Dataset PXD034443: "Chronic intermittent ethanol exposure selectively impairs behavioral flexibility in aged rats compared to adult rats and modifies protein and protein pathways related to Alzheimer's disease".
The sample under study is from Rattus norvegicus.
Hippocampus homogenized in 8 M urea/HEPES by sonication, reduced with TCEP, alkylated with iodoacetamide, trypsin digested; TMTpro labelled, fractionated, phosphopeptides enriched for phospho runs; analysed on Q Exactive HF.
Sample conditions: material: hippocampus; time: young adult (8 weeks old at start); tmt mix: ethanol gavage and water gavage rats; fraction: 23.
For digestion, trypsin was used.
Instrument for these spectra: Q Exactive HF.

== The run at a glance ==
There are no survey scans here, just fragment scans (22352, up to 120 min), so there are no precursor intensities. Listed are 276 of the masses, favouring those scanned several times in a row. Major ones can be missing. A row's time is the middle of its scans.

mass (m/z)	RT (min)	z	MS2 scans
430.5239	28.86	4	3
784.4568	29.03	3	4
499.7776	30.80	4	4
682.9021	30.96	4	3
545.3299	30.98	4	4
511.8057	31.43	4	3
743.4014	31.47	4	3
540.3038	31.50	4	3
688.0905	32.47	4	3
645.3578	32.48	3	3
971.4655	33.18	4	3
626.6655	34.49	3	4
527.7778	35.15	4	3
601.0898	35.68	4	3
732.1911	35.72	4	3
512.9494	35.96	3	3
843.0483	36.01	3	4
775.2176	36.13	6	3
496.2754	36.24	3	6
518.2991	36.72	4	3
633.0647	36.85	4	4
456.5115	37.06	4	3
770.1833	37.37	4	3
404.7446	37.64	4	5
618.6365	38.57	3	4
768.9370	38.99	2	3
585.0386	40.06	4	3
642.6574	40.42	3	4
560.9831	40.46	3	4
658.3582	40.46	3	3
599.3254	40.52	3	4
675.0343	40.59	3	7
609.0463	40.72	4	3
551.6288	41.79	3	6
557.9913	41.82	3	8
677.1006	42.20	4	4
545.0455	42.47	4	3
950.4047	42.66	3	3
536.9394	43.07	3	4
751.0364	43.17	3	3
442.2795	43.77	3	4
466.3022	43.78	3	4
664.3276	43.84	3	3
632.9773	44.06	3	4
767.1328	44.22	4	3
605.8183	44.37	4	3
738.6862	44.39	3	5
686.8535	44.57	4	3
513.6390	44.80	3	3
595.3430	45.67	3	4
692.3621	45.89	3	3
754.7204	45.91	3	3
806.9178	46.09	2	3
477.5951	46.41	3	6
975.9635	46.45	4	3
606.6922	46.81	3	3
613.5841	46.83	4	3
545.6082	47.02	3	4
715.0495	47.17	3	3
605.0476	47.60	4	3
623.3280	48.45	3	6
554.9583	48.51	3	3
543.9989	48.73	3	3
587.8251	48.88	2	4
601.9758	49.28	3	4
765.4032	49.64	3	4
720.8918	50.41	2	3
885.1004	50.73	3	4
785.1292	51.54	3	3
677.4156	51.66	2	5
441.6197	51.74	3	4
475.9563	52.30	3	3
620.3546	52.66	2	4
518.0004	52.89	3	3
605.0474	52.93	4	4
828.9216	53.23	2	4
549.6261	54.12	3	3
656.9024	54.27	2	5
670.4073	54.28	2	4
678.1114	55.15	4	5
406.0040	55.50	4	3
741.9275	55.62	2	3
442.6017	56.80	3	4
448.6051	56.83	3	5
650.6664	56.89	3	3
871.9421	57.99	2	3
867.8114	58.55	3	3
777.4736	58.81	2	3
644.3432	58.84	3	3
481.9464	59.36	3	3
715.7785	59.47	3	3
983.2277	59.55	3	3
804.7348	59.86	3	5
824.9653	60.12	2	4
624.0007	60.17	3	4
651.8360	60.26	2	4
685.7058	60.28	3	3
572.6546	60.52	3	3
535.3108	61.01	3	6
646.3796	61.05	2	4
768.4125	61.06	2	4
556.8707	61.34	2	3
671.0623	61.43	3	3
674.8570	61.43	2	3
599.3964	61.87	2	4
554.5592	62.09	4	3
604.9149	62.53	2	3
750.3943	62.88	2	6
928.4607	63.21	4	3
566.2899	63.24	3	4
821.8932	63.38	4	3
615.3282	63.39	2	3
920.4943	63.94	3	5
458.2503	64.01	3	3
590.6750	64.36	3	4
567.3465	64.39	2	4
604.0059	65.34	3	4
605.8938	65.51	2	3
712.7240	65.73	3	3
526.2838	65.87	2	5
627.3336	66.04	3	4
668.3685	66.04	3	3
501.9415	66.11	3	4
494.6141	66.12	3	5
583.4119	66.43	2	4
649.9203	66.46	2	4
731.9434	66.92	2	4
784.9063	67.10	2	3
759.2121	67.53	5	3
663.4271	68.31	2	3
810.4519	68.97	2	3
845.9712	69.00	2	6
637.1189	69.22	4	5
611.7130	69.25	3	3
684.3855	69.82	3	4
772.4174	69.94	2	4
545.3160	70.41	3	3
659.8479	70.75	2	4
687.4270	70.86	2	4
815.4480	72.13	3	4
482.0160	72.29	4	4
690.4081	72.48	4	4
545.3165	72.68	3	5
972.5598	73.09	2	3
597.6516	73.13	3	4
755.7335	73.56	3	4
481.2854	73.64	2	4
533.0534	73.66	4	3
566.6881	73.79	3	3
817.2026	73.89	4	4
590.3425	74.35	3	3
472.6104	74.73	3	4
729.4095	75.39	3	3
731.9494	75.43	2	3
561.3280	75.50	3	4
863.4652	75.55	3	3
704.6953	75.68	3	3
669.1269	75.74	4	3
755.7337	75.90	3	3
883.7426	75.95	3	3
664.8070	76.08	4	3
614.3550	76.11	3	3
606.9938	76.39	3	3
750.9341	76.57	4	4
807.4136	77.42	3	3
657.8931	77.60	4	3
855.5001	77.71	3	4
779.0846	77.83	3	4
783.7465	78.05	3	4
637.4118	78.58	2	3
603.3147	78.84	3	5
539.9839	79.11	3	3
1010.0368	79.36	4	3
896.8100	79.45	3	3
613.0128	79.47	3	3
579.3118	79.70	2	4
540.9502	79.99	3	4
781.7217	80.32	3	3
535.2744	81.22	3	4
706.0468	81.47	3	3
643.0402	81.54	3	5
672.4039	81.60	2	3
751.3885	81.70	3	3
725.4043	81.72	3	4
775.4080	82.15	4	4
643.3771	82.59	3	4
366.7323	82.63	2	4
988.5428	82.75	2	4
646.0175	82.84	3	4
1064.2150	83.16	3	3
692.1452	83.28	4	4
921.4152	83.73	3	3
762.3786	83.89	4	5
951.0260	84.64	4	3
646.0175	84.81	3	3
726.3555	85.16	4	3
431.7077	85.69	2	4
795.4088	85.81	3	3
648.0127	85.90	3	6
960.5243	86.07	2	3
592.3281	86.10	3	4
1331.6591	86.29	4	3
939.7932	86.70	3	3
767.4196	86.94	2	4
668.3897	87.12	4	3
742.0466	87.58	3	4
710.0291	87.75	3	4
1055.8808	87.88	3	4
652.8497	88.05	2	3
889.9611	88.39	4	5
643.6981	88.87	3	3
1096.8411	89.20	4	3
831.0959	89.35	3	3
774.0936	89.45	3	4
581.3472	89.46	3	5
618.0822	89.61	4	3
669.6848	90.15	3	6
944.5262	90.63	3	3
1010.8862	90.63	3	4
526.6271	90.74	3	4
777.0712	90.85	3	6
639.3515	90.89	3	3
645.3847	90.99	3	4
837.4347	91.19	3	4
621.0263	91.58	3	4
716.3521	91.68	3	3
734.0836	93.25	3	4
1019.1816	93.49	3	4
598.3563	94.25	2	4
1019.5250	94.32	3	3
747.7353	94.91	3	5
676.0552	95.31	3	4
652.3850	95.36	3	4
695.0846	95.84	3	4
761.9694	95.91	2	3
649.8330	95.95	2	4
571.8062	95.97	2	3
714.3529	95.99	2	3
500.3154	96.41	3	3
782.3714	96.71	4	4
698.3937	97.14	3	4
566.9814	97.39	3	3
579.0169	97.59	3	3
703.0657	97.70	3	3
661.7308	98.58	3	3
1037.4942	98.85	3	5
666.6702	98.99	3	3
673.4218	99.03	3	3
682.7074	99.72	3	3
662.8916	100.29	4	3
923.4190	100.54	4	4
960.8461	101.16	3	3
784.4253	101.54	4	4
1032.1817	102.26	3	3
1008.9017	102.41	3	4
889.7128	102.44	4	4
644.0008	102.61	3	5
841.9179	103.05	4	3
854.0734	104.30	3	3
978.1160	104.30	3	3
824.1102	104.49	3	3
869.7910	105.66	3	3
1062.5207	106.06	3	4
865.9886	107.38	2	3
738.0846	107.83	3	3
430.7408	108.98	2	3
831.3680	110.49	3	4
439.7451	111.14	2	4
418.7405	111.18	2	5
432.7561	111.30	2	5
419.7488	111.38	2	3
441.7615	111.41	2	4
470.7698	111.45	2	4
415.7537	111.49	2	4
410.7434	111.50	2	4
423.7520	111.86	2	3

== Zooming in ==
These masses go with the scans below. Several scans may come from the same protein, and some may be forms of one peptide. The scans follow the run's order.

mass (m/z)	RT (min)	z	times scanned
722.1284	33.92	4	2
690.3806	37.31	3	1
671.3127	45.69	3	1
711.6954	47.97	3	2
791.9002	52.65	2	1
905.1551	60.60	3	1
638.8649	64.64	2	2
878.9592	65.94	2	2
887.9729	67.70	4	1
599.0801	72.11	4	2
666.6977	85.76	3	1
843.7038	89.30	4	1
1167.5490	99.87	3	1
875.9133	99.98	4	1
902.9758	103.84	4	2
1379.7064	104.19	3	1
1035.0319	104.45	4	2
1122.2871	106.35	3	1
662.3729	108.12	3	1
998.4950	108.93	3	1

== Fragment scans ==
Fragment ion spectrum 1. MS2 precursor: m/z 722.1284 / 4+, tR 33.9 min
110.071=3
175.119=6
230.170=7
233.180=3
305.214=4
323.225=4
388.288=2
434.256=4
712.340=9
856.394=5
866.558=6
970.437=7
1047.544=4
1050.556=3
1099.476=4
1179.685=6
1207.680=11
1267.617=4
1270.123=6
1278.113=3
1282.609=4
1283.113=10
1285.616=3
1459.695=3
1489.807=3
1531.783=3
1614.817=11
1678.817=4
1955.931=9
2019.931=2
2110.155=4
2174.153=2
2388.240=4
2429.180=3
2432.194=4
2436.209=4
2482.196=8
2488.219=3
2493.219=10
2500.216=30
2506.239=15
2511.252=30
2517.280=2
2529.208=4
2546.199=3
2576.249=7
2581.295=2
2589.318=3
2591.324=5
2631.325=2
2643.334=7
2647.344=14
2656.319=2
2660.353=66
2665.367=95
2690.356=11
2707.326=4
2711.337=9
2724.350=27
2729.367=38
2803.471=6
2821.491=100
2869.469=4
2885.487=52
Candidate peptides: {"[+304.2071]-EK[+304.2071]PEDM[+15.9949]K[+304.2071]ENGSPYNYR": "90%"}
Explained peaks: y1 (175.12) | tag ion (305.21) | b1 (434.26) | y5 (712.34) | y7 (856.39) | b2 (866.56) | y8 (970.44) | y9 (1099.48) | a5 (1179.69) | b5 (1207.68) | y10 (1531.78) | y11-CH4SO (1614.82) | y11 (1678.82) | y14-CH4SO (1955.93) | y14 (2019.93) | b11-CH4SO (2110.16) | b11 (2174.15) | y15-CH4SO (2388.24) | precursor (2885.49)

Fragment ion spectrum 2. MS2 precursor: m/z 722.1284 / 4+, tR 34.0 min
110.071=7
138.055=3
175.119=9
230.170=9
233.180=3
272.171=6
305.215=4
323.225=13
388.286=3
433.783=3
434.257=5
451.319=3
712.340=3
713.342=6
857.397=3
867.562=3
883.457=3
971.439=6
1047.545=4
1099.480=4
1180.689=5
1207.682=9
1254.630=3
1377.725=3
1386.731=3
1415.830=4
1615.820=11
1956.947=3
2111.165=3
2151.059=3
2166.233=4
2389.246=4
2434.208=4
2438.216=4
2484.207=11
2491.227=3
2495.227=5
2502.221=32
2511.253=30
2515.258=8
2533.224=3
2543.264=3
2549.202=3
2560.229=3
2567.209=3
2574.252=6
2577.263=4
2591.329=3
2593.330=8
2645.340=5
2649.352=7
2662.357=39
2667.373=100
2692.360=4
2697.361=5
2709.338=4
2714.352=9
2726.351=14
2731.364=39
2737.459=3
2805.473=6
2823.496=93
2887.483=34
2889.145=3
Same precursor as scan 1 and at about the same time. Shared peaks include scan 1's b1, b5, y1, y5 and y9.
Candidate peptides: {"[+304.2071]-EK[+304.2071]PEDM[+15.9949]K[+304.2071]ENGSPYNYR": "90%"}
Explained peaks: y1 (175.12) | tag ion (305.22) | b2(2+) (433.78) | b1 (434.26) | y5 (712.34) | y9 (1099.48) | b5 (1207.68)

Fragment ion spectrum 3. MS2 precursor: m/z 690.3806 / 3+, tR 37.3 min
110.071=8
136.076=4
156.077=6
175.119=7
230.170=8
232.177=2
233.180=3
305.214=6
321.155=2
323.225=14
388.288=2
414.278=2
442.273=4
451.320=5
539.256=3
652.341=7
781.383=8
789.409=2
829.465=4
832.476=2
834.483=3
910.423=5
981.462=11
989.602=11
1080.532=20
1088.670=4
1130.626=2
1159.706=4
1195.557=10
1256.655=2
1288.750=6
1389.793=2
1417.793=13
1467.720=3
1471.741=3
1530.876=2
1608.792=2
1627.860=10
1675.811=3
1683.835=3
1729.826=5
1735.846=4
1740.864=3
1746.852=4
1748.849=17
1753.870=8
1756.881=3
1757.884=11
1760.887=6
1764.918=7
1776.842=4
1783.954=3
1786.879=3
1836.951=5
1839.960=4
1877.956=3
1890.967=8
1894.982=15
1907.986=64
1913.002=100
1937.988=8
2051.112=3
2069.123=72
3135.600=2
Candidate peptides: {"[+304.2071]-HK[+304.2071]DVAEEISNYR": "99%"}
Explained peaks: Imm-H (110.07) | Imm-Y (136.08) | y1 (175.12) | tag ion (305.21) | y2-NH3 (321.16) | a1 (414.28) | b1 (442.27) | y4 (539.26) | y5 (652.34) | y6 (781.38) | y7 (910.42) | y8 (981.46) | b3 (989.60) | y9 (1080.53) | b4 (1088.67) | b5 (1159.71) | y10 (1195.56) | b6 (1288.75) | a7 (1389.79) | b7 (1417.79) | b8 (1530.88) | y11 (1627.86) | precursor (2069.12)

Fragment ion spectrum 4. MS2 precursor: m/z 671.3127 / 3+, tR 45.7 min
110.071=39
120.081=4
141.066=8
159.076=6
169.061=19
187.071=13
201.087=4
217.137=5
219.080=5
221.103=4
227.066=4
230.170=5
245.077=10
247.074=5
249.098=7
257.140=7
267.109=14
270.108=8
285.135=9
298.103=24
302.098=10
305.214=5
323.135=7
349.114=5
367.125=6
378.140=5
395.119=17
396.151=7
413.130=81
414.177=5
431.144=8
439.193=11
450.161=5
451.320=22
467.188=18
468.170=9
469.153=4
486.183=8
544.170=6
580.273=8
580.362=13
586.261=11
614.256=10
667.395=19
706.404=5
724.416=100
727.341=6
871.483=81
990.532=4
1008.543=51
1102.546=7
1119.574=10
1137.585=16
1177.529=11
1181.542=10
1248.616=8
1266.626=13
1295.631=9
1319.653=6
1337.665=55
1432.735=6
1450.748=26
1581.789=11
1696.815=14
Candidate peptides: {"EGEDMIAEEHFGSEK[+304.2071]": "99%"}
Explained peaks: Imm-H (110.07) | Imm-F (120.08) | a2 (159.08) | b2-H2O (169.06) | b2 (187.07) | internal AE (201.09) | internal DM-CO (219.08) | internal ED-H2O (227.07) | internal ED (245.08) | internal DM (247.07) | internal EH-H2O (249.10) | internal HF-CO (257.14) | internal EH (267.11) | internal HF (285.14) | b3-H2O (298.10) | internal GED (302.10) | tag ion (305.21) | internal EEH-H2O (378.14) | internal EEH (396.15) | b4-H2O (413.13) | internal EHF (414.18) | b4 (431.14) | y1 (451.32) | internal AEEH (467.19) | b5-H2O (544.17) | y2 (580.36) | y3 (667.40) | y4-H2O (706.40) | y4 (724.42) | y5 (871.48) | y6-H2O (990.53) | y6 (1008.54) | y7-H2O (1119.57) | y7 (1137.59) | y8-H2O (1248.62) | y8 (1266.63) | y9-H2O (1319.65) | y9 (1337.67) | y10-H2O (1432.74) | y10 (1450.75) | y11 (1581.79) | y12 (1696.82)

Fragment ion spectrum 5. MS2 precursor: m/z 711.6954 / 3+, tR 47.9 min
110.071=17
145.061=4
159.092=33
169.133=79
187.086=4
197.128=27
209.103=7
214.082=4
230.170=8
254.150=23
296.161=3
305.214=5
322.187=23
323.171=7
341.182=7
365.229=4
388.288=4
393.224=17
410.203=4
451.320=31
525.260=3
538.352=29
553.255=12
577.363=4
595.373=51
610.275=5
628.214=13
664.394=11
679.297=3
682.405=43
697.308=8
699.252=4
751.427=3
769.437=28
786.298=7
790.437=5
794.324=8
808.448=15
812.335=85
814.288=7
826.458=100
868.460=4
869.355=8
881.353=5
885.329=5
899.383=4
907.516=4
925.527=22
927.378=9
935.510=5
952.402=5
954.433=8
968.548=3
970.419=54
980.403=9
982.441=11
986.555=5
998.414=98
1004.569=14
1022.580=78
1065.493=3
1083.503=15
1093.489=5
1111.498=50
Candidate peptides: {"LAHAC[+57.0215]GSDWIPVGSSGSK[+304.2071]": "99%"}
Explained peaks: Imm-H (110.07) | internal GS (145.06) | Imm-W (159.09) | internal PV-CO (169.13) | internal PV (197.13) | internal AH (209.10) | internal PVG (254.15) | tag ion (305.21) | b3 (322.19) | internal PVGS (341.18) | a4 (365.23) | b4 (393.22) | y1 (451.32) | a5 (525.26) | y2 (538.35) | b5 (553.26) | y3-H2O (577.36) | y3 (595.37) | b6 (610.28) | y4-H2O (664.39) | b7-H2O (679.30) | y4 (682.41) | b7 (697.31) | y5-H2O (751.43) | y5 (769.44) | b8-H2O (794.32) | y6-H2O (808.45) | b8 (812.34) | y6 (826.46) | y7-H2O (907.52) | y7 (925.53) | a9 (970.42) | b9-H2O (980.40) | b9 (998.41) | y8-H2O (1004.57) | y8 (1022.58) | a10 (1083.50) | b10-H2O (1093.49) | b10 (1111.50)

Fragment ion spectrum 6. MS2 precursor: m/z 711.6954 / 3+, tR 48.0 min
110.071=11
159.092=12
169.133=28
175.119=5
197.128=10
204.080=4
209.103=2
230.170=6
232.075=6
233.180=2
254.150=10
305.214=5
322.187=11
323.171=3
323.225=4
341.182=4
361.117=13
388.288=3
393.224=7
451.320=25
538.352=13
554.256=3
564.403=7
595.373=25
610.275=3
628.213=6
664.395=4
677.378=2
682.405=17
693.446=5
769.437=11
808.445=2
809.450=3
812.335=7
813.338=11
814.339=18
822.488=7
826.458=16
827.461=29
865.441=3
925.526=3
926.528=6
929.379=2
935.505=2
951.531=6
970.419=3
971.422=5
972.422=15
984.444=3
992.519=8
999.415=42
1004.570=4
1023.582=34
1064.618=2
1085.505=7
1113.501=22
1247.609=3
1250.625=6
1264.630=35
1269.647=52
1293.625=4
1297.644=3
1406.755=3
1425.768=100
Same precursor as scan 5 and at about the same time. Recurring here: that scan's b8, y1, y2, y3, y4, y5, y6 and y7.
Candidate peptides: {"LAHAC[+57.0215]GSDWIPVGSSGSK[+304.2071]": "99%"}
Explained peaks: Imm-H (110.07) | Imm-W (159.09) | internal PVG (254.15) | tag ion (305.21) | b3 (322.19) | internal PVGS (341.18) | b4 (393.22) | y1 (451.32) | y2 (538.35) | y3 (595.37) | b6 (610.28) | y4-H2O (664.40) | y4 (682.41) | y5 (769.44) | y6-H2O (808.45) | b8 (812.34) | y6 (826.46) | y7 (925.53) | y8-H2O (1004.57)

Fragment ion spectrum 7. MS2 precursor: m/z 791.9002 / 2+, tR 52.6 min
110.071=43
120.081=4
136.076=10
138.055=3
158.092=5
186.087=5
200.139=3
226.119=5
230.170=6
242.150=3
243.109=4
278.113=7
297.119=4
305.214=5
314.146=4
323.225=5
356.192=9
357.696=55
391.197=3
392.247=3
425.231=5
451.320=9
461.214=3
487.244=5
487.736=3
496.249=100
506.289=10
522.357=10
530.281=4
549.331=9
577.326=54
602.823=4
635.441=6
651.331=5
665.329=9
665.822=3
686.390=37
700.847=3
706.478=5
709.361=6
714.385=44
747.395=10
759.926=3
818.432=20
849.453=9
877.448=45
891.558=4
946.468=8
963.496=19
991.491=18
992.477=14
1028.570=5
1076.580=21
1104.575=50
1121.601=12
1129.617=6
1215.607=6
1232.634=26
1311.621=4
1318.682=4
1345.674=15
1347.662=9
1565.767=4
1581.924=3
Candidate peptides: {"[+304.2071]-SNAHYNLQNAF": "99%"}
Explained peaks: Imm-H (110.07) | Imm-F (120.08) | Imm-Y (136.08) | internal NA-CO (158.09) | internal NA (186.09) | internal LQ (242.15) | internal QN (243.11) | internal YN (278.11) | tag ion (305.21) | internal QNA (314.15) | internal NLQ (356.19) | internal YNL (391.20) | b1 (392.25) | y4-H2O (461.21) | b6-H2O(2+) (487.24) | b6-NH3(2+) (487.74) | b6(2+) (496.25) | b2 (506.29) | a3 (549.33) | b3 (577.33) | b9-NH3(2+) (665.33) | a4 (686.39) | b10-NH3(2+) (700.85) | b10(2+) (709.36) | b4 (714.39) | a5 (849.45) | b5 (877.45) | a6 (963.50) | b6 (991.49) | a7 (1076.58) | b7 (1104.58) | b8-NH3 (1215.61) | b8 (1232.63)

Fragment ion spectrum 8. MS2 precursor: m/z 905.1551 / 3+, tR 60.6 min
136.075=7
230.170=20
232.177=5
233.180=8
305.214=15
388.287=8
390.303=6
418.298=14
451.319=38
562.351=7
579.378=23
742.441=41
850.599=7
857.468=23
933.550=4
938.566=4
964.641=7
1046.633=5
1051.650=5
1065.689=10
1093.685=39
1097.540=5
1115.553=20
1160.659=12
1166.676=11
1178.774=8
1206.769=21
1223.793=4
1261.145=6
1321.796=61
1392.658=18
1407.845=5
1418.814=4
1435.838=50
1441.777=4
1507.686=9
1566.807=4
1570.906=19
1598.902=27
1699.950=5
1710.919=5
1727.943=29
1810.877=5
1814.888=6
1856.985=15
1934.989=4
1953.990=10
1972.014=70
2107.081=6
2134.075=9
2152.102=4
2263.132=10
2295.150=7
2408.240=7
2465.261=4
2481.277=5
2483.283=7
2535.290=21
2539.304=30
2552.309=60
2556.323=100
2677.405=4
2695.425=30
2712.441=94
Candidate peptides: {"[+304.2071]-IK[+304.2071]NEIDNYEEDYQK[+304.2071]": "99%"}
Explained peaks: Imm-Y (136.08) | tag ion (305.21) | a1 (390.30) | b1 (418.30) | y1 (451.32) | y2-NH3 (562.35) | y2 (579.38) | y3 (742.44) | b2 (850.60) | y4 (857.47) | b3 (964.64) | a4 (1065.69) | b4 (1093.69) | y6-H2O (1097.54) | y6 (1115.55) | a5 (1178.77) | b5 (1206.77) | b6 (1321.80) | y8 (1392.66) | a7 (1407.85) | b7-NH3 (1418.81) | b7 (1435.84) | y9 (1507.69) | a8 (1570.91) | b8 (1598.90) | a9 (1699.95) | b9-NH3 (1710.92) | b9 (1727.94) | b10 (1856.99) | b11-H2O (1953.99) | b11 (1972.01) | b13 (2263.13)

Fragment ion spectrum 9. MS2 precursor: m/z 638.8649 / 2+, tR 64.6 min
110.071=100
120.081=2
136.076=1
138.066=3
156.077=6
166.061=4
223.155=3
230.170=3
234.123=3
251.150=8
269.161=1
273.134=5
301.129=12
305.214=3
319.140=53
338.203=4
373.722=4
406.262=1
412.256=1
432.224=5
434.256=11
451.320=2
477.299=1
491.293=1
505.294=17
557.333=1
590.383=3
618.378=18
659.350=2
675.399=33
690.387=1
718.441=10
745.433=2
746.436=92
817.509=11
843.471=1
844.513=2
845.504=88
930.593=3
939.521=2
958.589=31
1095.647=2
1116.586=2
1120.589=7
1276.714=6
Candidate peptides: {"[+304.2071]-EAIGAVIHY": "99%"}
Explained peaks: Imm-H (110.07) | Imm-Y (136.08) | internal IH-CO (223.16) | internal IH (251.15) | y2-H2O (301.13) | tag ion (305.21) | y2 (319.14) | a1 (406.26) | y3 (432.22) | b1 (434.26) | a2 (477.30) | b2 (505.29) | a3 (590.38) | b3 (618.38) | y6 (659.35) | b4 (675.40) | a5 (718.44) | b5 (746.44) | a6 (817.51) | y8 (843.47) | b6 (845.50) | a7 (930.59) | b7 (958.59) | b8 (1095.65) | precursor (1276.71)

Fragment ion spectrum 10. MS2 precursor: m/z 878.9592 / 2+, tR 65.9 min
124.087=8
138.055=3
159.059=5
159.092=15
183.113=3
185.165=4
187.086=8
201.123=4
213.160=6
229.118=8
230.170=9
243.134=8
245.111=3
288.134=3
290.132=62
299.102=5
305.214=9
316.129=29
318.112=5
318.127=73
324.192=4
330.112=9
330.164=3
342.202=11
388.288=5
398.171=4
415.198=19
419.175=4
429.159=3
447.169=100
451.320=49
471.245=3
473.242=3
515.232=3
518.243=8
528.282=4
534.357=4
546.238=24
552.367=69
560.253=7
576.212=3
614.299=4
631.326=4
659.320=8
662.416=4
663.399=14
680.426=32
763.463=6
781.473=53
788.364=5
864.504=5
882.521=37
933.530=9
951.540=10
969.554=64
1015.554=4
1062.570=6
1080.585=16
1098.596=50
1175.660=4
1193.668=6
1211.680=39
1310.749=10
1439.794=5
Candidate peptides: {"MWEVLESTTQTK[+304.2071]": "99%"}
Explained peaks: Imm-W (159.09) | internal VL-CO (185.17) | internal EV-CO (201.12) | internal VL (213.16) | internal EV (229.12) | internal LE (243.13) | internal WE-CO (288.13) | a2 (290.13) | tag ion (305.21) | internal WE (316.13) | b2 (318.13) | internal EVL-H2O (324.19) | internal LES (330.16) | internal EVL (342.20) | internal WEV (415.20) | a3 (419.18) | b3-H2O (429.16) | b3 (447.17) | y1 (451.32) | internal EVLE (471.25) | a4 (518.24) | internal WEVL (528.28) | y2-H2O (534.36) | b4 (546.24) | y2 (552.37) | a5 (631.33) | b5 (659.32) | y3-H2O (662.42) | y3-NH3 (663.40) | y3 (680.43) | y4-H2O (763.46) | y4 (781.47) | b6 (788.36) | y5-H2O (864.50) | y5 (882.52) | y6-H2O (951.54) | y6 (969.55) | y7-H2O (1080.59) | y7 (1098.60) | y8-H2O (1193.67) | y8 (1211.68) | y9 (1310.75) | y10 (1439.79)

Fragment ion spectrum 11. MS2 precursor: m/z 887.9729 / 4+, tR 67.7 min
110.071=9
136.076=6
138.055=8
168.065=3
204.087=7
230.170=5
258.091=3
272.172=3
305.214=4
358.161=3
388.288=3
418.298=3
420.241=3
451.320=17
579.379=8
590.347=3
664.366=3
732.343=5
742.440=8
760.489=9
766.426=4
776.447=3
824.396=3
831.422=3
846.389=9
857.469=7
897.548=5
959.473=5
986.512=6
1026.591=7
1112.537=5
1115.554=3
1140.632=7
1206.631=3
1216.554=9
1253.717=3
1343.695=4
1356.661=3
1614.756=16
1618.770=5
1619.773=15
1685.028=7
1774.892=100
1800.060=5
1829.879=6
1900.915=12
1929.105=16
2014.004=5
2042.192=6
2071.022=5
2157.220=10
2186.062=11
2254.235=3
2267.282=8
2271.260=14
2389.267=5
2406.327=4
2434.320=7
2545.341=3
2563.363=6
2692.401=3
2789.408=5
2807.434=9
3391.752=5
Against scan 8, this peptide measures about 835.42 Da heavier. Shared peaks include scan 8's b1, y1, y2, y3, y4 and y6. Moved by the same mass: scan 8's b3 to 1800.06 (b10 here), b4 to 1929.11 (b11 here), b5 to 2042.19 (b12 here), b6 to 2157.22 (b13 here), b7 to 2271.26 (b14 here).
Candidate peptides: {"[+304.2071]-LLTQHENIK[+304.2071]NEIDNYEEDYQK[+304.2071]": "99%"}
Explained peaks: Imm-H (110.07) | Imm-Y (136.08) | tag ion (305.21) | internal EID (358.16) | b1 (418.30) | y1 (451.32) | y2 (579.38) | y3 (742.44) | b4 (760.49) | y4 (857.47) | b5 (897.55) | y5 (986.51) | b6 (1026.59) | y6 (1115.55) | b7 (1140.63) | b8 (1253.72) | b10 (1800.06) | b11 (1929.11) | b12 (2042.19) | b13 (2157.22) | b14-NH3 (2254.24) | b14 (2271.26) | a15 (2406.33) | b15 (2434.32) | b16-H2O (2545.34) | b16 (2563.36) | b17 (2692.40) | y17 (2789.41) | b18 (2807.43)

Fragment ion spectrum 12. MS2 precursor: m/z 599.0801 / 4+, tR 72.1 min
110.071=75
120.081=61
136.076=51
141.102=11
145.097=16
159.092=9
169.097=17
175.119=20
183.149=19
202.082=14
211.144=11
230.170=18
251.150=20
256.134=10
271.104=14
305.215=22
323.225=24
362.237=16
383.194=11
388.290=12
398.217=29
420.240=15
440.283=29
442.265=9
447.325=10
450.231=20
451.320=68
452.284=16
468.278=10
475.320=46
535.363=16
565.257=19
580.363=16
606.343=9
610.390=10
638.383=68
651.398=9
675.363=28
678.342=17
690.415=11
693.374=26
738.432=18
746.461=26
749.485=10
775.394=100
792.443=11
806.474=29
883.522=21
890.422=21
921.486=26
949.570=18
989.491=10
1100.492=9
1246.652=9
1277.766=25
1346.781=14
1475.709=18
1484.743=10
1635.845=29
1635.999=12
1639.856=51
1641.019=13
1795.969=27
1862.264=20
Candidate peptides: {"[+304.2071]-DVSSVELLMN[+0.9840]NHQGIK[+304.2071]": "50%", "[+304.2071]-DVSSVELLMNN[+0.9840]HQGIK[+304.2071]": "45%"}
Positional isomers that this scan does not fully resolve.
Explained peaks (best match): Imm-H (110.07) | tag ion (305.22) | b1 (420.24) | y1 (451.32) | b3 (606.34) | b4-H2O (675.36) | b4 (693.37) | y4 (749.49) | b5 (792.44) | b6 (921.49) | y8 (1246.65)

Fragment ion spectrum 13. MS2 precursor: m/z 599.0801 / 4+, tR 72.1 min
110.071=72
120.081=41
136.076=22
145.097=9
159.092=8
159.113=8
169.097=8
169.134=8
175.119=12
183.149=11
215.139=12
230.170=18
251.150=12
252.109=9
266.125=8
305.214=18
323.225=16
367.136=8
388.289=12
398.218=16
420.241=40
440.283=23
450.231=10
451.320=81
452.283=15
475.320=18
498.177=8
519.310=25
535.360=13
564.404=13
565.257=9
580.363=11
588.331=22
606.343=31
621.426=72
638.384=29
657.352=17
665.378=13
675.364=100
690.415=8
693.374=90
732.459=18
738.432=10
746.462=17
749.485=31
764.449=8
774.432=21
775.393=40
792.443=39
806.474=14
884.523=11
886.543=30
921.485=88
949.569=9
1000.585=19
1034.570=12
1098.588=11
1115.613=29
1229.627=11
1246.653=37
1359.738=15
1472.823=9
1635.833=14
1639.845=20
Candidate peptides: {"[+304.2071]-DVSSVELLMN[+0.9840]NHQGIK[+304.2071]": "65%", "[+304.2071]-DVSSVELLMNN[+0.9840]HQGIK[+304.2071]": "35%"}
Positional isomers that this scan does not fully resolve.
Explained peaks (best match): Imm-H (110.07) | internal NH (252.11) | internal HQ (266.13) | tag ion (305.21) | internal N[+0.9840]NH (367.14) | b1 (420.24) | y1 (451.32) | internal MN[+0.9840]NH (498.18) | b2 (519.31) | y2 (564.40) | b3-H2O (588.33) | b3 (606.34) | y3 (621.43) | a4 (665.38) | b4-H2O (675.36) | b4 (693.37) | y4-NH3 (732.46) | y4 (749.49) | a5 (764.45) | b5-H2O (774.43) | b5 (792.44) | y5 (886.54) | b6 (921.49) | y6 (1000.59) | b7 (1034.57) | y7-NH3 (1098.59) | y7 (1115.61) | y8-NH3 (1229.63) | y8 (1246.65) | y9 (1359.74) | y10 (1472.82)

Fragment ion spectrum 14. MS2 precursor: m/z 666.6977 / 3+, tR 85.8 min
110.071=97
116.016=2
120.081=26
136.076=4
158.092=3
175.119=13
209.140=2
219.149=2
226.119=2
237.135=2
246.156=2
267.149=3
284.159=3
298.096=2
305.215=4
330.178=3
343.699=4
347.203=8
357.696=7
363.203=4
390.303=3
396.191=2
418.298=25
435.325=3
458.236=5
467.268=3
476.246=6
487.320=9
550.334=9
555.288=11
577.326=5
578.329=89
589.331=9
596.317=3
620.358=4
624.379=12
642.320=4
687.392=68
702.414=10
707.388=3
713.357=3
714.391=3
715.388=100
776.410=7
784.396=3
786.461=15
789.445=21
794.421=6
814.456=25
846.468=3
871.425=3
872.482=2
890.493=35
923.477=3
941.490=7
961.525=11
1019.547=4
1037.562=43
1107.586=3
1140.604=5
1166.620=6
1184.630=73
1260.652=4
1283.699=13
Candidate peptides: {"[+304.2071]-LC[+57.0215]HVFFTSLLETAR": "99%"}
Explained peaks: Imm-H (110.07) | Imm-F (120.08) | y1-NH3 (158.09) | y1 (175.12) | internal HV-CO (209.14) | internal HV (237.14) | y2 (246.16) | internal C[+57.0215]H (298.10) | tag ion (305.22) | y3-NH3 (330.18) | y3 (347.20) | a1 (390.30) | internal FFT (396.19) | b1 (418.30) | y4-H2O (458.24) | y4 (476.25) | a2 (550.33) | b2 (578.33) | y5 (589.33) | b7-H2O(2+) (596.32) | a3 (687.39) | y6 (702.41) | b3 (715.39) | a4 (786.46) | y7 (789.45) | b4 (814.46) | y8-H2O (872.48) | y8 (890.49) | b5 (961.53) | y9-H2O (1019.55) | y9 (1037.56) | y10-H2O (1166.62) | y10 (1184.63) | y11 (1283.70)

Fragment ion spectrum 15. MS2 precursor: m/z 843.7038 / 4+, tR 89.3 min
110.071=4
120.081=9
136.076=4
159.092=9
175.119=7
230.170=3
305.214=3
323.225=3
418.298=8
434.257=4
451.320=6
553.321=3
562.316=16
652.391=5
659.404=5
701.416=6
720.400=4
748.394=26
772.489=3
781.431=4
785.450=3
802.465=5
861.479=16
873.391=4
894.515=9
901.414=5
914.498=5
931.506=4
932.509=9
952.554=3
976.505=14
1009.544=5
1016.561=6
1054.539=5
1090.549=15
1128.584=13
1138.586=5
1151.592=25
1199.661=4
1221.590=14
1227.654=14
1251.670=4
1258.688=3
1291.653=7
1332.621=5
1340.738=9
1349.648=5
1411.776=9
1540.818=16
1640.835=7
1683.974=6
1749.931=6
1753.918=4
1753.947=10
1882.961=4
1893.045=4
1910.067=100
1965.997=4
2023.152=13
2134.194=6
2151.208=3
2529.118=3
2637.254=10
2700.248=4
Candidate peptides: {"[+304.2071]-EQWLN[+0.9840]NMQIPEK[+304.2071]LEDLEVIQHR": "95%"}
Explained peaks: Imm-H (110.07) | Imm-W (159.09) | y1 (175.12) | tag ion (305.21) | b1 (434.26) | y4 (553.32) | b2 (562.32) | y5 (652.39) | internal PEK[+304.2071] (659.40) | a3 (720.40) | b3 (748.39) | internal IPEK[+304.2071] (772.49) | y6 (781.43) | b4 (861.48) | y7 (894.52) | b5 (976.51) | y8 (1009.54) | internal PEK[+304.2071]LED (1016.56) | b6 (1090.55) | y9 (1138.59) | b7 (1221.59) | y10 (1251.67) | b8-NH3 (1332.62) | b8 (1349.65) | y11 (1683.97) | y13-NH3 (1893.05) | y13 (1910.07) | y14 (2023.15) | y15-NH3 (2134.19) | y15 (2151.21)

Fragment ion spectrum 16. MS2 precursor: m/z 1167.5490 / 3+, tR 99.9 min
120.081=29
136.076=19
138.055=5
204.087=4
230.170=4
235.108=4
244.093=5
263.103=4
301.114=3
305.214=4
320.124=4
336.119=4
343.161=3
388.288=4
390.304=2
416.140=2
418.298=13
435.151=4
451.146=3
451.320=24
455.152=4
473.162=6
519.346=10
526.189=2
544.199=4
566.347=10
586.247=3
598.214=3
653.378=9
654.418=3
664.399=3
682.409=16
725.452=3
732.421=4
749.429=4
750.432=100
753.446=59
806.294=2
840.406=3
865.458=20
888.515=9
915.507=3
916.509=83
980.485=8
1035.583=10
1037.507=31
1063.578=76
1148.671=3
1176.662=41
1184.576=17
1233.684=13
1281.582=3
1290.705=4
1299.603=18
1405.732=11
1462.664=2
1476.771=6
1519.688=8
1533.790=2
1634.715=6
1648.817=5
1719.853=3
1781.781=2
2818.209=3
Candidate peptides: {"[+304.2071]-LTYAYFIGGDAGDAFDGYDFGDDPSDK[+304.2071]": "99%"}
Explained peaks: Imm-F (120.08) | Imm-Y (136.08) | internal YA (235.11) | internal GDA (244.09) | internal FD (263.10) | internal GGDA (301.11) | tag ion (305.21) | internal FDG (320.12) | internal DGY (336.12) | internal IGGD (343.16) | a1 (390.30) | b1 (418.30) | internal DFGD (435.15) | internal DGYD (451.15) | y1 (451.32) | b2 (519.35) | y2 (566.35) | y3 (653.38) | a3 (654.42) | b3-H2O (664.40) | b3 (682.41) | a4 (725.45) | y4-H2O (732.42) | y4 (750.43) | b4 (753.45) | y5 (865.46) | a5 (888.52) | b5 (916.51) | y6 (980.49) | a6 (1035.58) | y7 (1037.51) | b6 (1063.58) | a7 (1148.67) | b7 (1176.66) | y8 (1184.58) | b8 (1233.68) | y9-H2O (1281.58) | b9 (1290.71) | y9 (1299.60) | b10 (1405.73) | y10 (1462.66) | b11 (1476.77) | y11 (1519.69) | b12 (1533.79) | y12 (1634.72) | b13 (1648.82) | b14 (1719.85) | y13 (1781.78)

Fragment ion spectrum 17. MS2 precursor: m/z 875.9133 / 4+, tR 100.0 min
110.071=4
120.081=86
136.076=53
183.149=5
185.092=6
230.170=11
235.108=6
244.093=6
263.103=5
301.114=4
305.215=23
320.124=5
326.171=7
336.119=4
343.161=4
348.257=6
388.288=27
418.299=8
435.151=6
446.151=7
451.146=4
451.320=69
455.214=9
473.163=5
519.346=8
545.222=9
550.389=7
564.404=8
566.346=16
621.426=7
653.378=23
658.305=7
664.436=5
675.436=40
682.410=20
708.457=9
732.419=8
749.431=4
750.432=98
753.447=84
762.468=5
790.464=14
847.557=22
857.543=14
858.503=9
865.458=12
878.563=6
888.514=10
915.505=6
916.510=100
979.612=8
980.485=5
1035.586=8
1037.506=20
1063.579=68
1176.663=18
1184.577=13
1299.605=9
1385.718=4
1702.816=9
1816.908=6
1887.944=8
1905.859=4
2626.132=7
Same neutral mass as scan 16, in a different charge state and at about the same time. The peaks in common include that scan's y2, y3, y4, y5, y6, y7, y8 and y9.
Candidate peptides: {"[+304.2071]-LTYAYFIGGDAGDAFDGYDFGDDPSDK[+304.2071]": "99%"}
Explained peaks: Imm-F (120.08) | Imm-Y (136.08) | internal PS (185.09) | internal YA (235.11) | internal GDA (244.09) | internal FD (263.10) | internal GGDA (301.11) | tag ion (305.22) | internal FDG (320.12) | internal DGY (336.12) | internal IGGD (343.16) | b1 (418.30) | internal DFGD (435.15) | internal DGYD (451.15) | y1 (451.32) | b2 (519.35) | y2 (566.35) | y3 (653.38) | b3 (682.41) | y4-H2O (732.42) | y4 (750.43) | b4 (753.45) | y5 (865.46) | a5 (888.51) | b5 (916.51) | y6 (980.49) | a6 (1035.59) | y7 (1037.51) | b6 (1063.58) | b7 (1176.66) | y8 (1184.58) | y9 (1299.61)

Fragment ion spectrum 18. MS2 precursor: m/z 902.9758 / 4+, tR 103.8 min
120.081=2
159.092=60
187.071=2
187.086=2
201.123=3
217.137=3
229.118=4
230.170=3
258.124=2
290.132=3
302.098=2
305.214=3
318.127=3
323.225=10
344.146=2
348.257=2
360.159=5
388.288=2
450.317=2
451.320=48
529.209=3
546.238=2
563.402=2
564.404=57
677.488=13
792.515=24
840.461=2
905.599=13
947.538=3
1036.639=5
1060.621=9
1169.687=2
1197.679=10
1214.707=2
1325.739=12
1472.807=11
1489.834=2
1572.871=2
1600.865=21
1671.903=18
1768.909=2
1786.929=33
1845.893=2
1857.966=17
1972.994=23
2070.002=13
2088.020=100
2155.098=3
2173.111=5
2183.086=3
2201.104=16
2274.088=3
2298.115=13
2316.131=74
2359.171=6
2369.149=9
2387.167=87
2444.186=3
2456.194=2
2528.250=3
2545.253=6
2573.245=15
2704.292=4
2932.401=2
Candidate peptides: {"[+304.2071]-LEEASLLHQFQADADDIDAWMLDILK[+304.2071]": "99%"}
Explained peaks: Imm-F (120.08) | Imm-W (159.09) | internal AD (187.07) | internal SL (201.12) | internal DI (229.12) | internal AW (258.12) | internal WM-CO (290.13) | internal DAD (302.10) | tag ion (305.21) | internal WM (318.13) | internal DDI (344.15) | internal MLD (360.16) | y1 (451.32) | internal WMLD (546.24) | y2 (564.40) | y3 (677.49) | y4 (792.52) | y5 (905.60) | b6 (947.54) | y6 (1036.64) | b7 (1060.62) | a8 (1169.69) | b8 (1197.68) | b9 (1325.74) | b10 (1472.81) | a11 (1572.87) | b11 (1600.87) | b12 (1671.90) | b13-H2O (1768.91) | b13 (1786.93) | b14 (1857.97) | b15 (1972.99) | b16-H2O (2070.00) | b16 (2088.02) | a17 (2173.11) | b17-H2O (2183.09) | b17 (2201.10) | b18-H2O (2298.12) | b18 (2316.13) | a19 (2359.17) | b19-H2O (2369.15) | b19 (2387.17) | a20 (2545.25) | b20 (2573.25) | b21 (2704.29) | b23 (2932.40)

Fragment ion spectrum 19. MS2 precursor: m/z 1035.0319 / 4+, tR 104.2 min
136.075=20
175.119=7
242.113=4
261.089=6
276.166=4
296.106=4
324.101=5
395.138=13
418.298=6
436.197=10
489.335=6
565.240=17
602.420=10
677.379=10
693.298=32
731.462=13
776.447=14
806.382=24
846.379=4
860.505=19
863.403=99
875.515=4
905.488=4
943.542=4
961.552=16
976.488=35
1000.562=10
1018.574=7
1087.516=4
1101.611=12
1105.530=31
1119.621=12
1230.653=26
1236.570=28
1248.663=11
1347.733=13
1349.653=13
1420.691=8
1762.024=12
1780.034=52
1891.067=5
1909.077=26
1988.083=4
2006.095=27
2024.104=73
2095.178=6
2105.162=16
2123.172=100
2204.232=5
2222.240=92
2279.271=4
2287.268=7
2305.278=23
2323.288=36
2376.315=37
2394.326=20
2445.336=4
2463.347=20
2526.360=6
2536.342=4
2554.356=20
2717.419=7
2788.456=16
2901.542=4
Candidate peptides: {"[+304.2071]-LALEETGTEVK[+304.2071]EDVVTAC[+57.0215]YALMELGIQEC[+57.0215]TR": "99%"}
Explained peaks: Imm-Y (136.08) | y1 (175.12) | internal ME (261.09) | y2 (276.17) | internal C[+57.0215]Y-CO (296.11) | internal C[+57.0215]Y (324.10) | internal AC[+57.0215]Y (395.14) | b1 (418.30) | y3 (436.20) | b2 (489.34) | y4 (565.24) | b3 (602.42) | internal K[+304.2071]ED (677.38) | y5 (693.30) | b4 (731.46) | internal VK[+304.2071]ED (776.45) | y6 (806.38) | y7-NH3 (846.38) | b5 (860.51) | y7 (863.40) | b6-H2O (943.54) | b6 (961.55) | y8 (976.49) | b7-H2O (1000.56) | b7 (1018.57) | y9-H2O (1087.52) | b8-H2O (1101.61) | y9 (1105.53) | b8 (1119.62) | b9-H2O (1230.65) | y10 (1236.57) | b9 (1248.66) | b10 (1347.73) | y11 (1349.65) | y12 (1420.69) | b11-H2O (1762.02) | b11 (1780.03) | b12-H2O (1891.07) | b12 (1909.08) | b13-H2O (2006.10) | b13 (2024.10) | a14 (2095.18) | b14-H2O (2105.16) | b14 (2123.17) | b15-H2O (2204.23) | b15 (2222.24) | b16-H2O (2305.28) | b16 (2323.29) | b17-H2O (2376.32) | b17 (2394.33) | a18 (2526.36) | b18-H2O (2536.34) | b18 (2554.36) | b19 (2717.42) | b20 (2788.46) | b21 (2901.54)

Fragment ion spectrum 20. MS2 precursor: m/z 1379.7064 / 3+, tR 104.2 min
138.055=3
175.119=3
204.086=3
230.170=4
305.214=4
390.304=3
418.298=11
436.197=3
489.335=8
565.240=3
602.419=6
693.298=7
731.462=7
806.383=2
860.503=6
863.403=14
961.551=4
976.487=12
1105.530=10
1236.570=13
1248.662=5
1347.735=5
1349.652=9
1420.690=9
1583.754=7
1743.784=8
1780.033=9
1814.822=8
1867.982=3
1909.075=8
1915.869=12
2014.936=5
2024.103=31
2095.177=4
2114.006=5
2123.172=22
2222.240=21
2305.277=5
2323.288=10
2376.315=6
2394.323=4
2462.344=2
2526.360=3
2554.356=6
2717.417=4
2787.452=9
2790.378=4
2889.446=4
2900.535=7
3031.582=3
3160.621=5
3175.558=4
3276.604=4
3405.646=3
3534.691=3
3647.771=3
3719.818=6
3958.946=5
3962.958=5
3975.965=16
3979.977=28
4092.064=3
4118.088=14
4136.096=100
The same neutral mass as scan 19, at another charge and at about the same time. The peaks in common include that scan's y5, y6, y7, y8, y9, y10, y11 and y12.
Candidate peptides: {"[+304.2071]-LALEETGTEVK[+304.2071]EDVVTAC[+57.0215]YALMELGIQEC[+57.0215]TR": "99%"}
Explained peaks: y1 (175.12) | tag ion (305.21) | a1 (390.30) | b1 (418.30) | y3 (436.20) | b2 (489.34) | y4 (565.24) | b3 (602.42) | y5 (693.30) | b4 (731.46) | y6 (806.38) | b5 (860.50) | y7 (863.40) | b6 (961.55) | y8 (976.49) | y9 (1105.53) | y10 (1236.57) | b9 (1248.66) | b10 (1347.74) | y11 (1349.65) | y12 (1420.69) | y13 (1583.75) | y14 (1743.78) | b11 (1780.03) | y15 (1814.82) | b12 (1909.08) | y16 (1915.87) | y17 (2014.94) | b13 (2024.10) | a14 (2095.18) | y18 (2114.01) | b14 (2123.17) | b15 (2222.24) | b16-H2O (2305.28) | b16 (2323.29) | b17-H2O (2376.32) | b17 (2394.32) | a18 (2526.36) | b18 (2554.36) | b19 (2717.42) | y21 (2790.38) | y22 (2889.45) | y30 (3719.82) | b30 (3962.96)

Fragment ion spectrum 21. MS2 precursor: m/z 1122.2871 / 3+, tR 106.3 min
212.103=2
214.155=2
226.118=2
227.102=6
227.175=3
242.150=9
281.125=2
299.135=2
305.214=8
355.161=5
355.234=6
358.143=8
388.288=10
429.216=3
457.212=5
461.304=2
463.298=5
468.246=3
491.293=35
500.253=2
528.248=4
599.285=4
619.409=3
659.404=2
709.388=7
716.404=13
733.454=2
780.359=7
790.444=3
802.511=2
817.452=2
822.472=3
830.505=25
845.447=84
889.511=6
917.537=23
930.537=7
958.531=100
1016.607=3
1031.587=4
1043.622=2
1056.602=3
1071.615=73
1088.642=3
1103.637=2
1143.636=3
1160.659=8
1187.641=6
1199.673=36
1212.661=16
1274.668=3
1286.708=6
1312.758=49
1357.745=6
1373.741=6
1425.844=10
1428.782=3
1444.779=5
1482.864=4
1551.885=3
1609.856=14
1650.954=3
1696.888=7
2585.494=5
Candidate peptides: {"[+304.2071]-WPQELLQLLGSVSPNSVK[+304.2071]PEMVAAY": "99%"}
Explained peaks: internal PN (212.10) | internal LQ-CO (214.16) | internal PQ (226.12) | internal PE (227.10) | internal LL (227.18) | internal LQ (242.15) | internal SPN-H2O (281.13) | internal SPN (299.14) | tag ion (305.21) | internal PQE (355.16) | internal LLQ (355.23) | internal PEM (358.14) | internal PEMV (457.21) | a1 (463.30) | internal PQEL (468.25) | b1 (491.29) | internal PEMVA (528.25) | internal PEMVAA (599.29) | internal SVK[+304.2071] (619.41) | internal K[+304.2071]PE (659.40) | internal PQELLQ (709.39) | b3 (716.40) | internal NSVK[+304.2071] (733.45) | y7 (780.36) | internal K[+304.2071]PEM (790.44) | a4 (817.45) | internal PNSVK[+304.2071] (830.51) | b4 (845.45) | a5 (930.54) | b5 (958.53) | a6 (1043.62) | b6 (1071.62) | b7 (1199.67) | y8 (1212.66) | b8 (1312.76) | b9 (1425.84) | y24-H2O(2+) (1428.78) | b10 (1482.86) | b11-H2O (1551.89) | y12 (1609.86) | b12-H2O (1650.95) | y13 (1696.89) | b18 (2585.49)

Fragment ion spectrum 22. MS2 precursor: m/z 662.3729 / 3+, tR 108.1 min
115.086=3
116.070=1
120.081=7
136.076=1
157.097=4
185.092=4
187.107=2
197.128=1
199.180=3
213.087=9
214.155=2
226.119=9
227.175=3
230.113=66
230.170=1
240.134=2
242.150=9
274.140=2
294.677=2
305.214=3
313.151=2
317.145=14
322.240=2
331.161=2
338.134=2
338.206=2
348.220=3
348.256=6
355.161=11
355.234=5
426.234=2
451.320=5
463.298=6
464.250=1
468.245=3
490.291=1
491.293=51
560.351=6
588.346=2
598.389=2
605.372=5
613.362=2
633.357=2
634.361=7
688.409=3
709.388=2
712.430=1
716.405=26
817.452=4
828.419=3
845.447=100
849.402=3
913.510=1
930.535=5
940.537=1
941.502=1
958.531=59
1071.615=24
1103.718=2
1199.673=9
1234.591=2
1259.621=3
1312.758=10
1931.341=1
Relative to scan 21, this peptide measures about 1379.74 Da lighter. The peaks in common include scan 21's b1, b3, b4, b5, b6, b7 and b8. Moved by the same mass: scan 21's y12 to 230.11 (y2 here), y13 to 317.15 (y3 here).
Candidate peptides: {"[+304.2071]-WPQELLQLLGSVSPN": "99%"}
Explained peaks: internal SP-CO (157.10) | internal SP (185.09) | internal SV (187.11) | internal LL-CO (199.18) | y2-NH3 (213.09) | internal LQ-CO (214.16) | internal PQ (226.12) | internal LL (227.18) | y2 (230.11) | internal LQ (242.15) | internal SVS (274.14) | tag ion (305.21) | y3 (317.15) | internal GSVS (331.16) | internal PQE (355.16) | internal LLQ (355.23) | a1 (463.30) | internal PQEL (468.25) | b1 (491.29) | a2 (560.35) | b2 (588.35) | a3 (688.41) | internal PQELLQ (709.39) | b3 (716.41) | a4 (817.45) | b4-NH3 (828.42) | b4 (845.45) | a5 (930.54) | b5-NH3 (941.50) | b5 (958.53) | b6 (1071.62) | b7 (1199.67) | b8 (1312.76)

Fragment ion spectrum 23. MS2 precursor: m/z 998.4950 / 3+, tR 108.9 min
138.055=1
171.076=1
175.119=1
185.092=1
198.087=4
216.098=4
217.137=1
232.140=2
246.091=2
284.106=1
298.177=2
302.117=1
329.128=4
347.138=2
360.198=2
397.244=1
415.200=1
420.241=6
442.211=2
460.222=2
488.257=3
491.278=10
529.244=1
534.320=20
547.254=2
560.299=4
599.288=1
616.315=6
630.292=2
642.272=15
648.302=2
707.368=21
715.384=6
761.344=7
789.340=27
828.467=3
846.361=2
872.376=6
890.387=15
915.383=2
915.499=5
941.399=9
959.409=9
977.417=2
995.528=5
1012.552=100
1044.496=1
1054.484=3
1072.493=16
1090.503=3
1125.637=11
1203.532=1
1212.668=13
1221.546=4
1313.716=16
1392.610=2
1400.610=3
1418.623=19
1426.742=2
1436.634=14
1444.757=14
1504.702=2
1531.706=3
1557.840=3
Candidate peptides: {"[+304.2071]-DAC[+47.9847]FTSLMNTLMTSLPSLVQQQGR": "90%"}
Explained peaks: y1 (175.12) | internal PS (185.09) | internal NT-H2O (198.09) | internal NT (216.10) | y2 (232.14) | internal MN (246.09) | internal SLP (298.18) | internal MNT-H2O (329.13) | internal MNT (347.14) | y3 (360.20) | internal PSLV (397.24) | b1 (420.24) | internal LMNT (460.22) | y4 (488.26) | b2 (491.28) | y5-NH3 (599.29) | y5 (616.32) | b3 (642.27) | y6 (715.38) | a4 (761.34) | b4 (789.34) | y7 (828.47) | b5-H2O (872.38) | b5 (890.39) | y8 (915.50) | b6-H2O (959.41) | b6 (977.42) | y9-NH3 (995.53) | y9 (1012.55) | b7-H2O (1072.49) | b7 (1090.50) | y10 (1125.64) | b8-H2O (1203.53) | y11 (1212.67) | b8 (1221.55) | y12 (1313.72) | b10-H2O (1418.62) | y13-H2O (1426.74) | b10 (1436.63) | y13 (1444.76) | b11-H2O (1531.71) | y14 (1557.84)

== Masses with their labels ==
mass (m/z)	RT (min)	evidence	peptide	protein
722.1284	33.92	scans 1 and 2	[+304.2071]-EK[+304.2071]PEDM[+15.9949]K[+304.2071]ENGSPYNYR	Sipa1l1
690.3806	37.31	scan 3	[+304.2071]-HK[+304.2071]DVAEEISNYR	Sptbn1
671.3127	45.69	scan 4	EGEDMIAEEHFGSEK[+304.2071]	Sptbn1
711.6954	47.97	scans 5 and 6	LAHAC[+57.0215]GSDWIPVGSSGSK[+304.2071]	Ncdn
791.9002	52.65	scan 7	[+304.2071]-SNAHYNLQNAF	Sptbn1
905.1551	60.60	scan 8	[+304.2071]-IK[+304.2071]NEIDNYEEDYQK[+304.2071]	Sptbn1
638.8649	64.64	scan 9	[+304.2071]-EAIGAVIHY	Ncdn
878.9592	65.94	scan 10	MWEVLESTTQTK[+304.2071]	Sptbn1
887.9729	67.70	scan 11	[+304.2071]-LLTQHENIK[+304.2071]NEIDNYEEDYQK[+304.2071]	Sptbn1
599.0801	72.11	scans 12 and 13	[+304.2071]-DVSSVELLMN[+0.9840]NHQGIK[+304.2071] (site uncertain)	Sptbn1
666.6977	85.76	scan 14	[+304.2071]-LC[+57.0215]HVFFTSLLETAR	Exoc8
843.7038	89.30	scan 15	[+304.2071]-EQWLN[+0.9840]NMQIPEK[+304.2071]LEDLEVIQHR	Sptbn1
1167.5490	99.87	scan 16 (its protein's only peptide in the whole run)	[+304.2071]-LTYAYFIGGDAGDAFDGYDFGDDPSDK[+304.2071]	Fgg (rests on one peptide)
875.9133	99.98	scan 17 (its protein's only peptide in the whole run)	[+304.2071]-LTYAYFIGGDAGDAFDGYDFGDDPSDK[+304.2071]	Fgg (rests on one peptide)
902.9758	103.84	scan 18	[+304.2071]-LEEASLLHQFQADADDIDAWMLDILK[+304.2071]	Sptbn1
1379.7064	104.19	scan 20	[+304.2071]-LALEETGTEVK[+304.2071]EDVVTAC[+57.0215]YALMELGIQEC[+57.0215]TR	Ncdn
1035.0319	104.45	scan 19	[+304.2071]-LALEETGTEVK[+304.2071]EDVVTAC[+57.0215]YALMELGIQEC[+57.0215]TR	Ncdn
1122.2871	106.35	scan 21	[+304.2071]-WPQELLQLLGSVSPNSVK[+304.2071]PEMVAAY	Ncdn
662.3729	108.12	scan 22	[+304.2071]-WPQELLQLLGSVSPN	Ncdn
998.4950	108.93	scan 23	[+304.2071]-DAC[+47.9847]FTSLMNTLMTSLPSLVQQQGR	Ncdn

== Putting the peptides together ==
- Scans 3, 4, 7, 8, 10, 11, 12, 13, 15 and 18: 9 peptides of Spectrin beta chain (Sptbn1, A6JQC5). These scans cover residues 228-238, 700-714, 740-765, 786-797, 869-890, 1100-1120, 1361-1372 and 1942-1957 of its 2363 residues.
- Scans 5, 6, 9, 19, 20, 21, 22 and 23: 6 peptides of Neurochondrin (Ncdn, O35095). These scans cover residues 288-305, 320-350, 370-378, 539-562 and 663-687 of its 729 residues.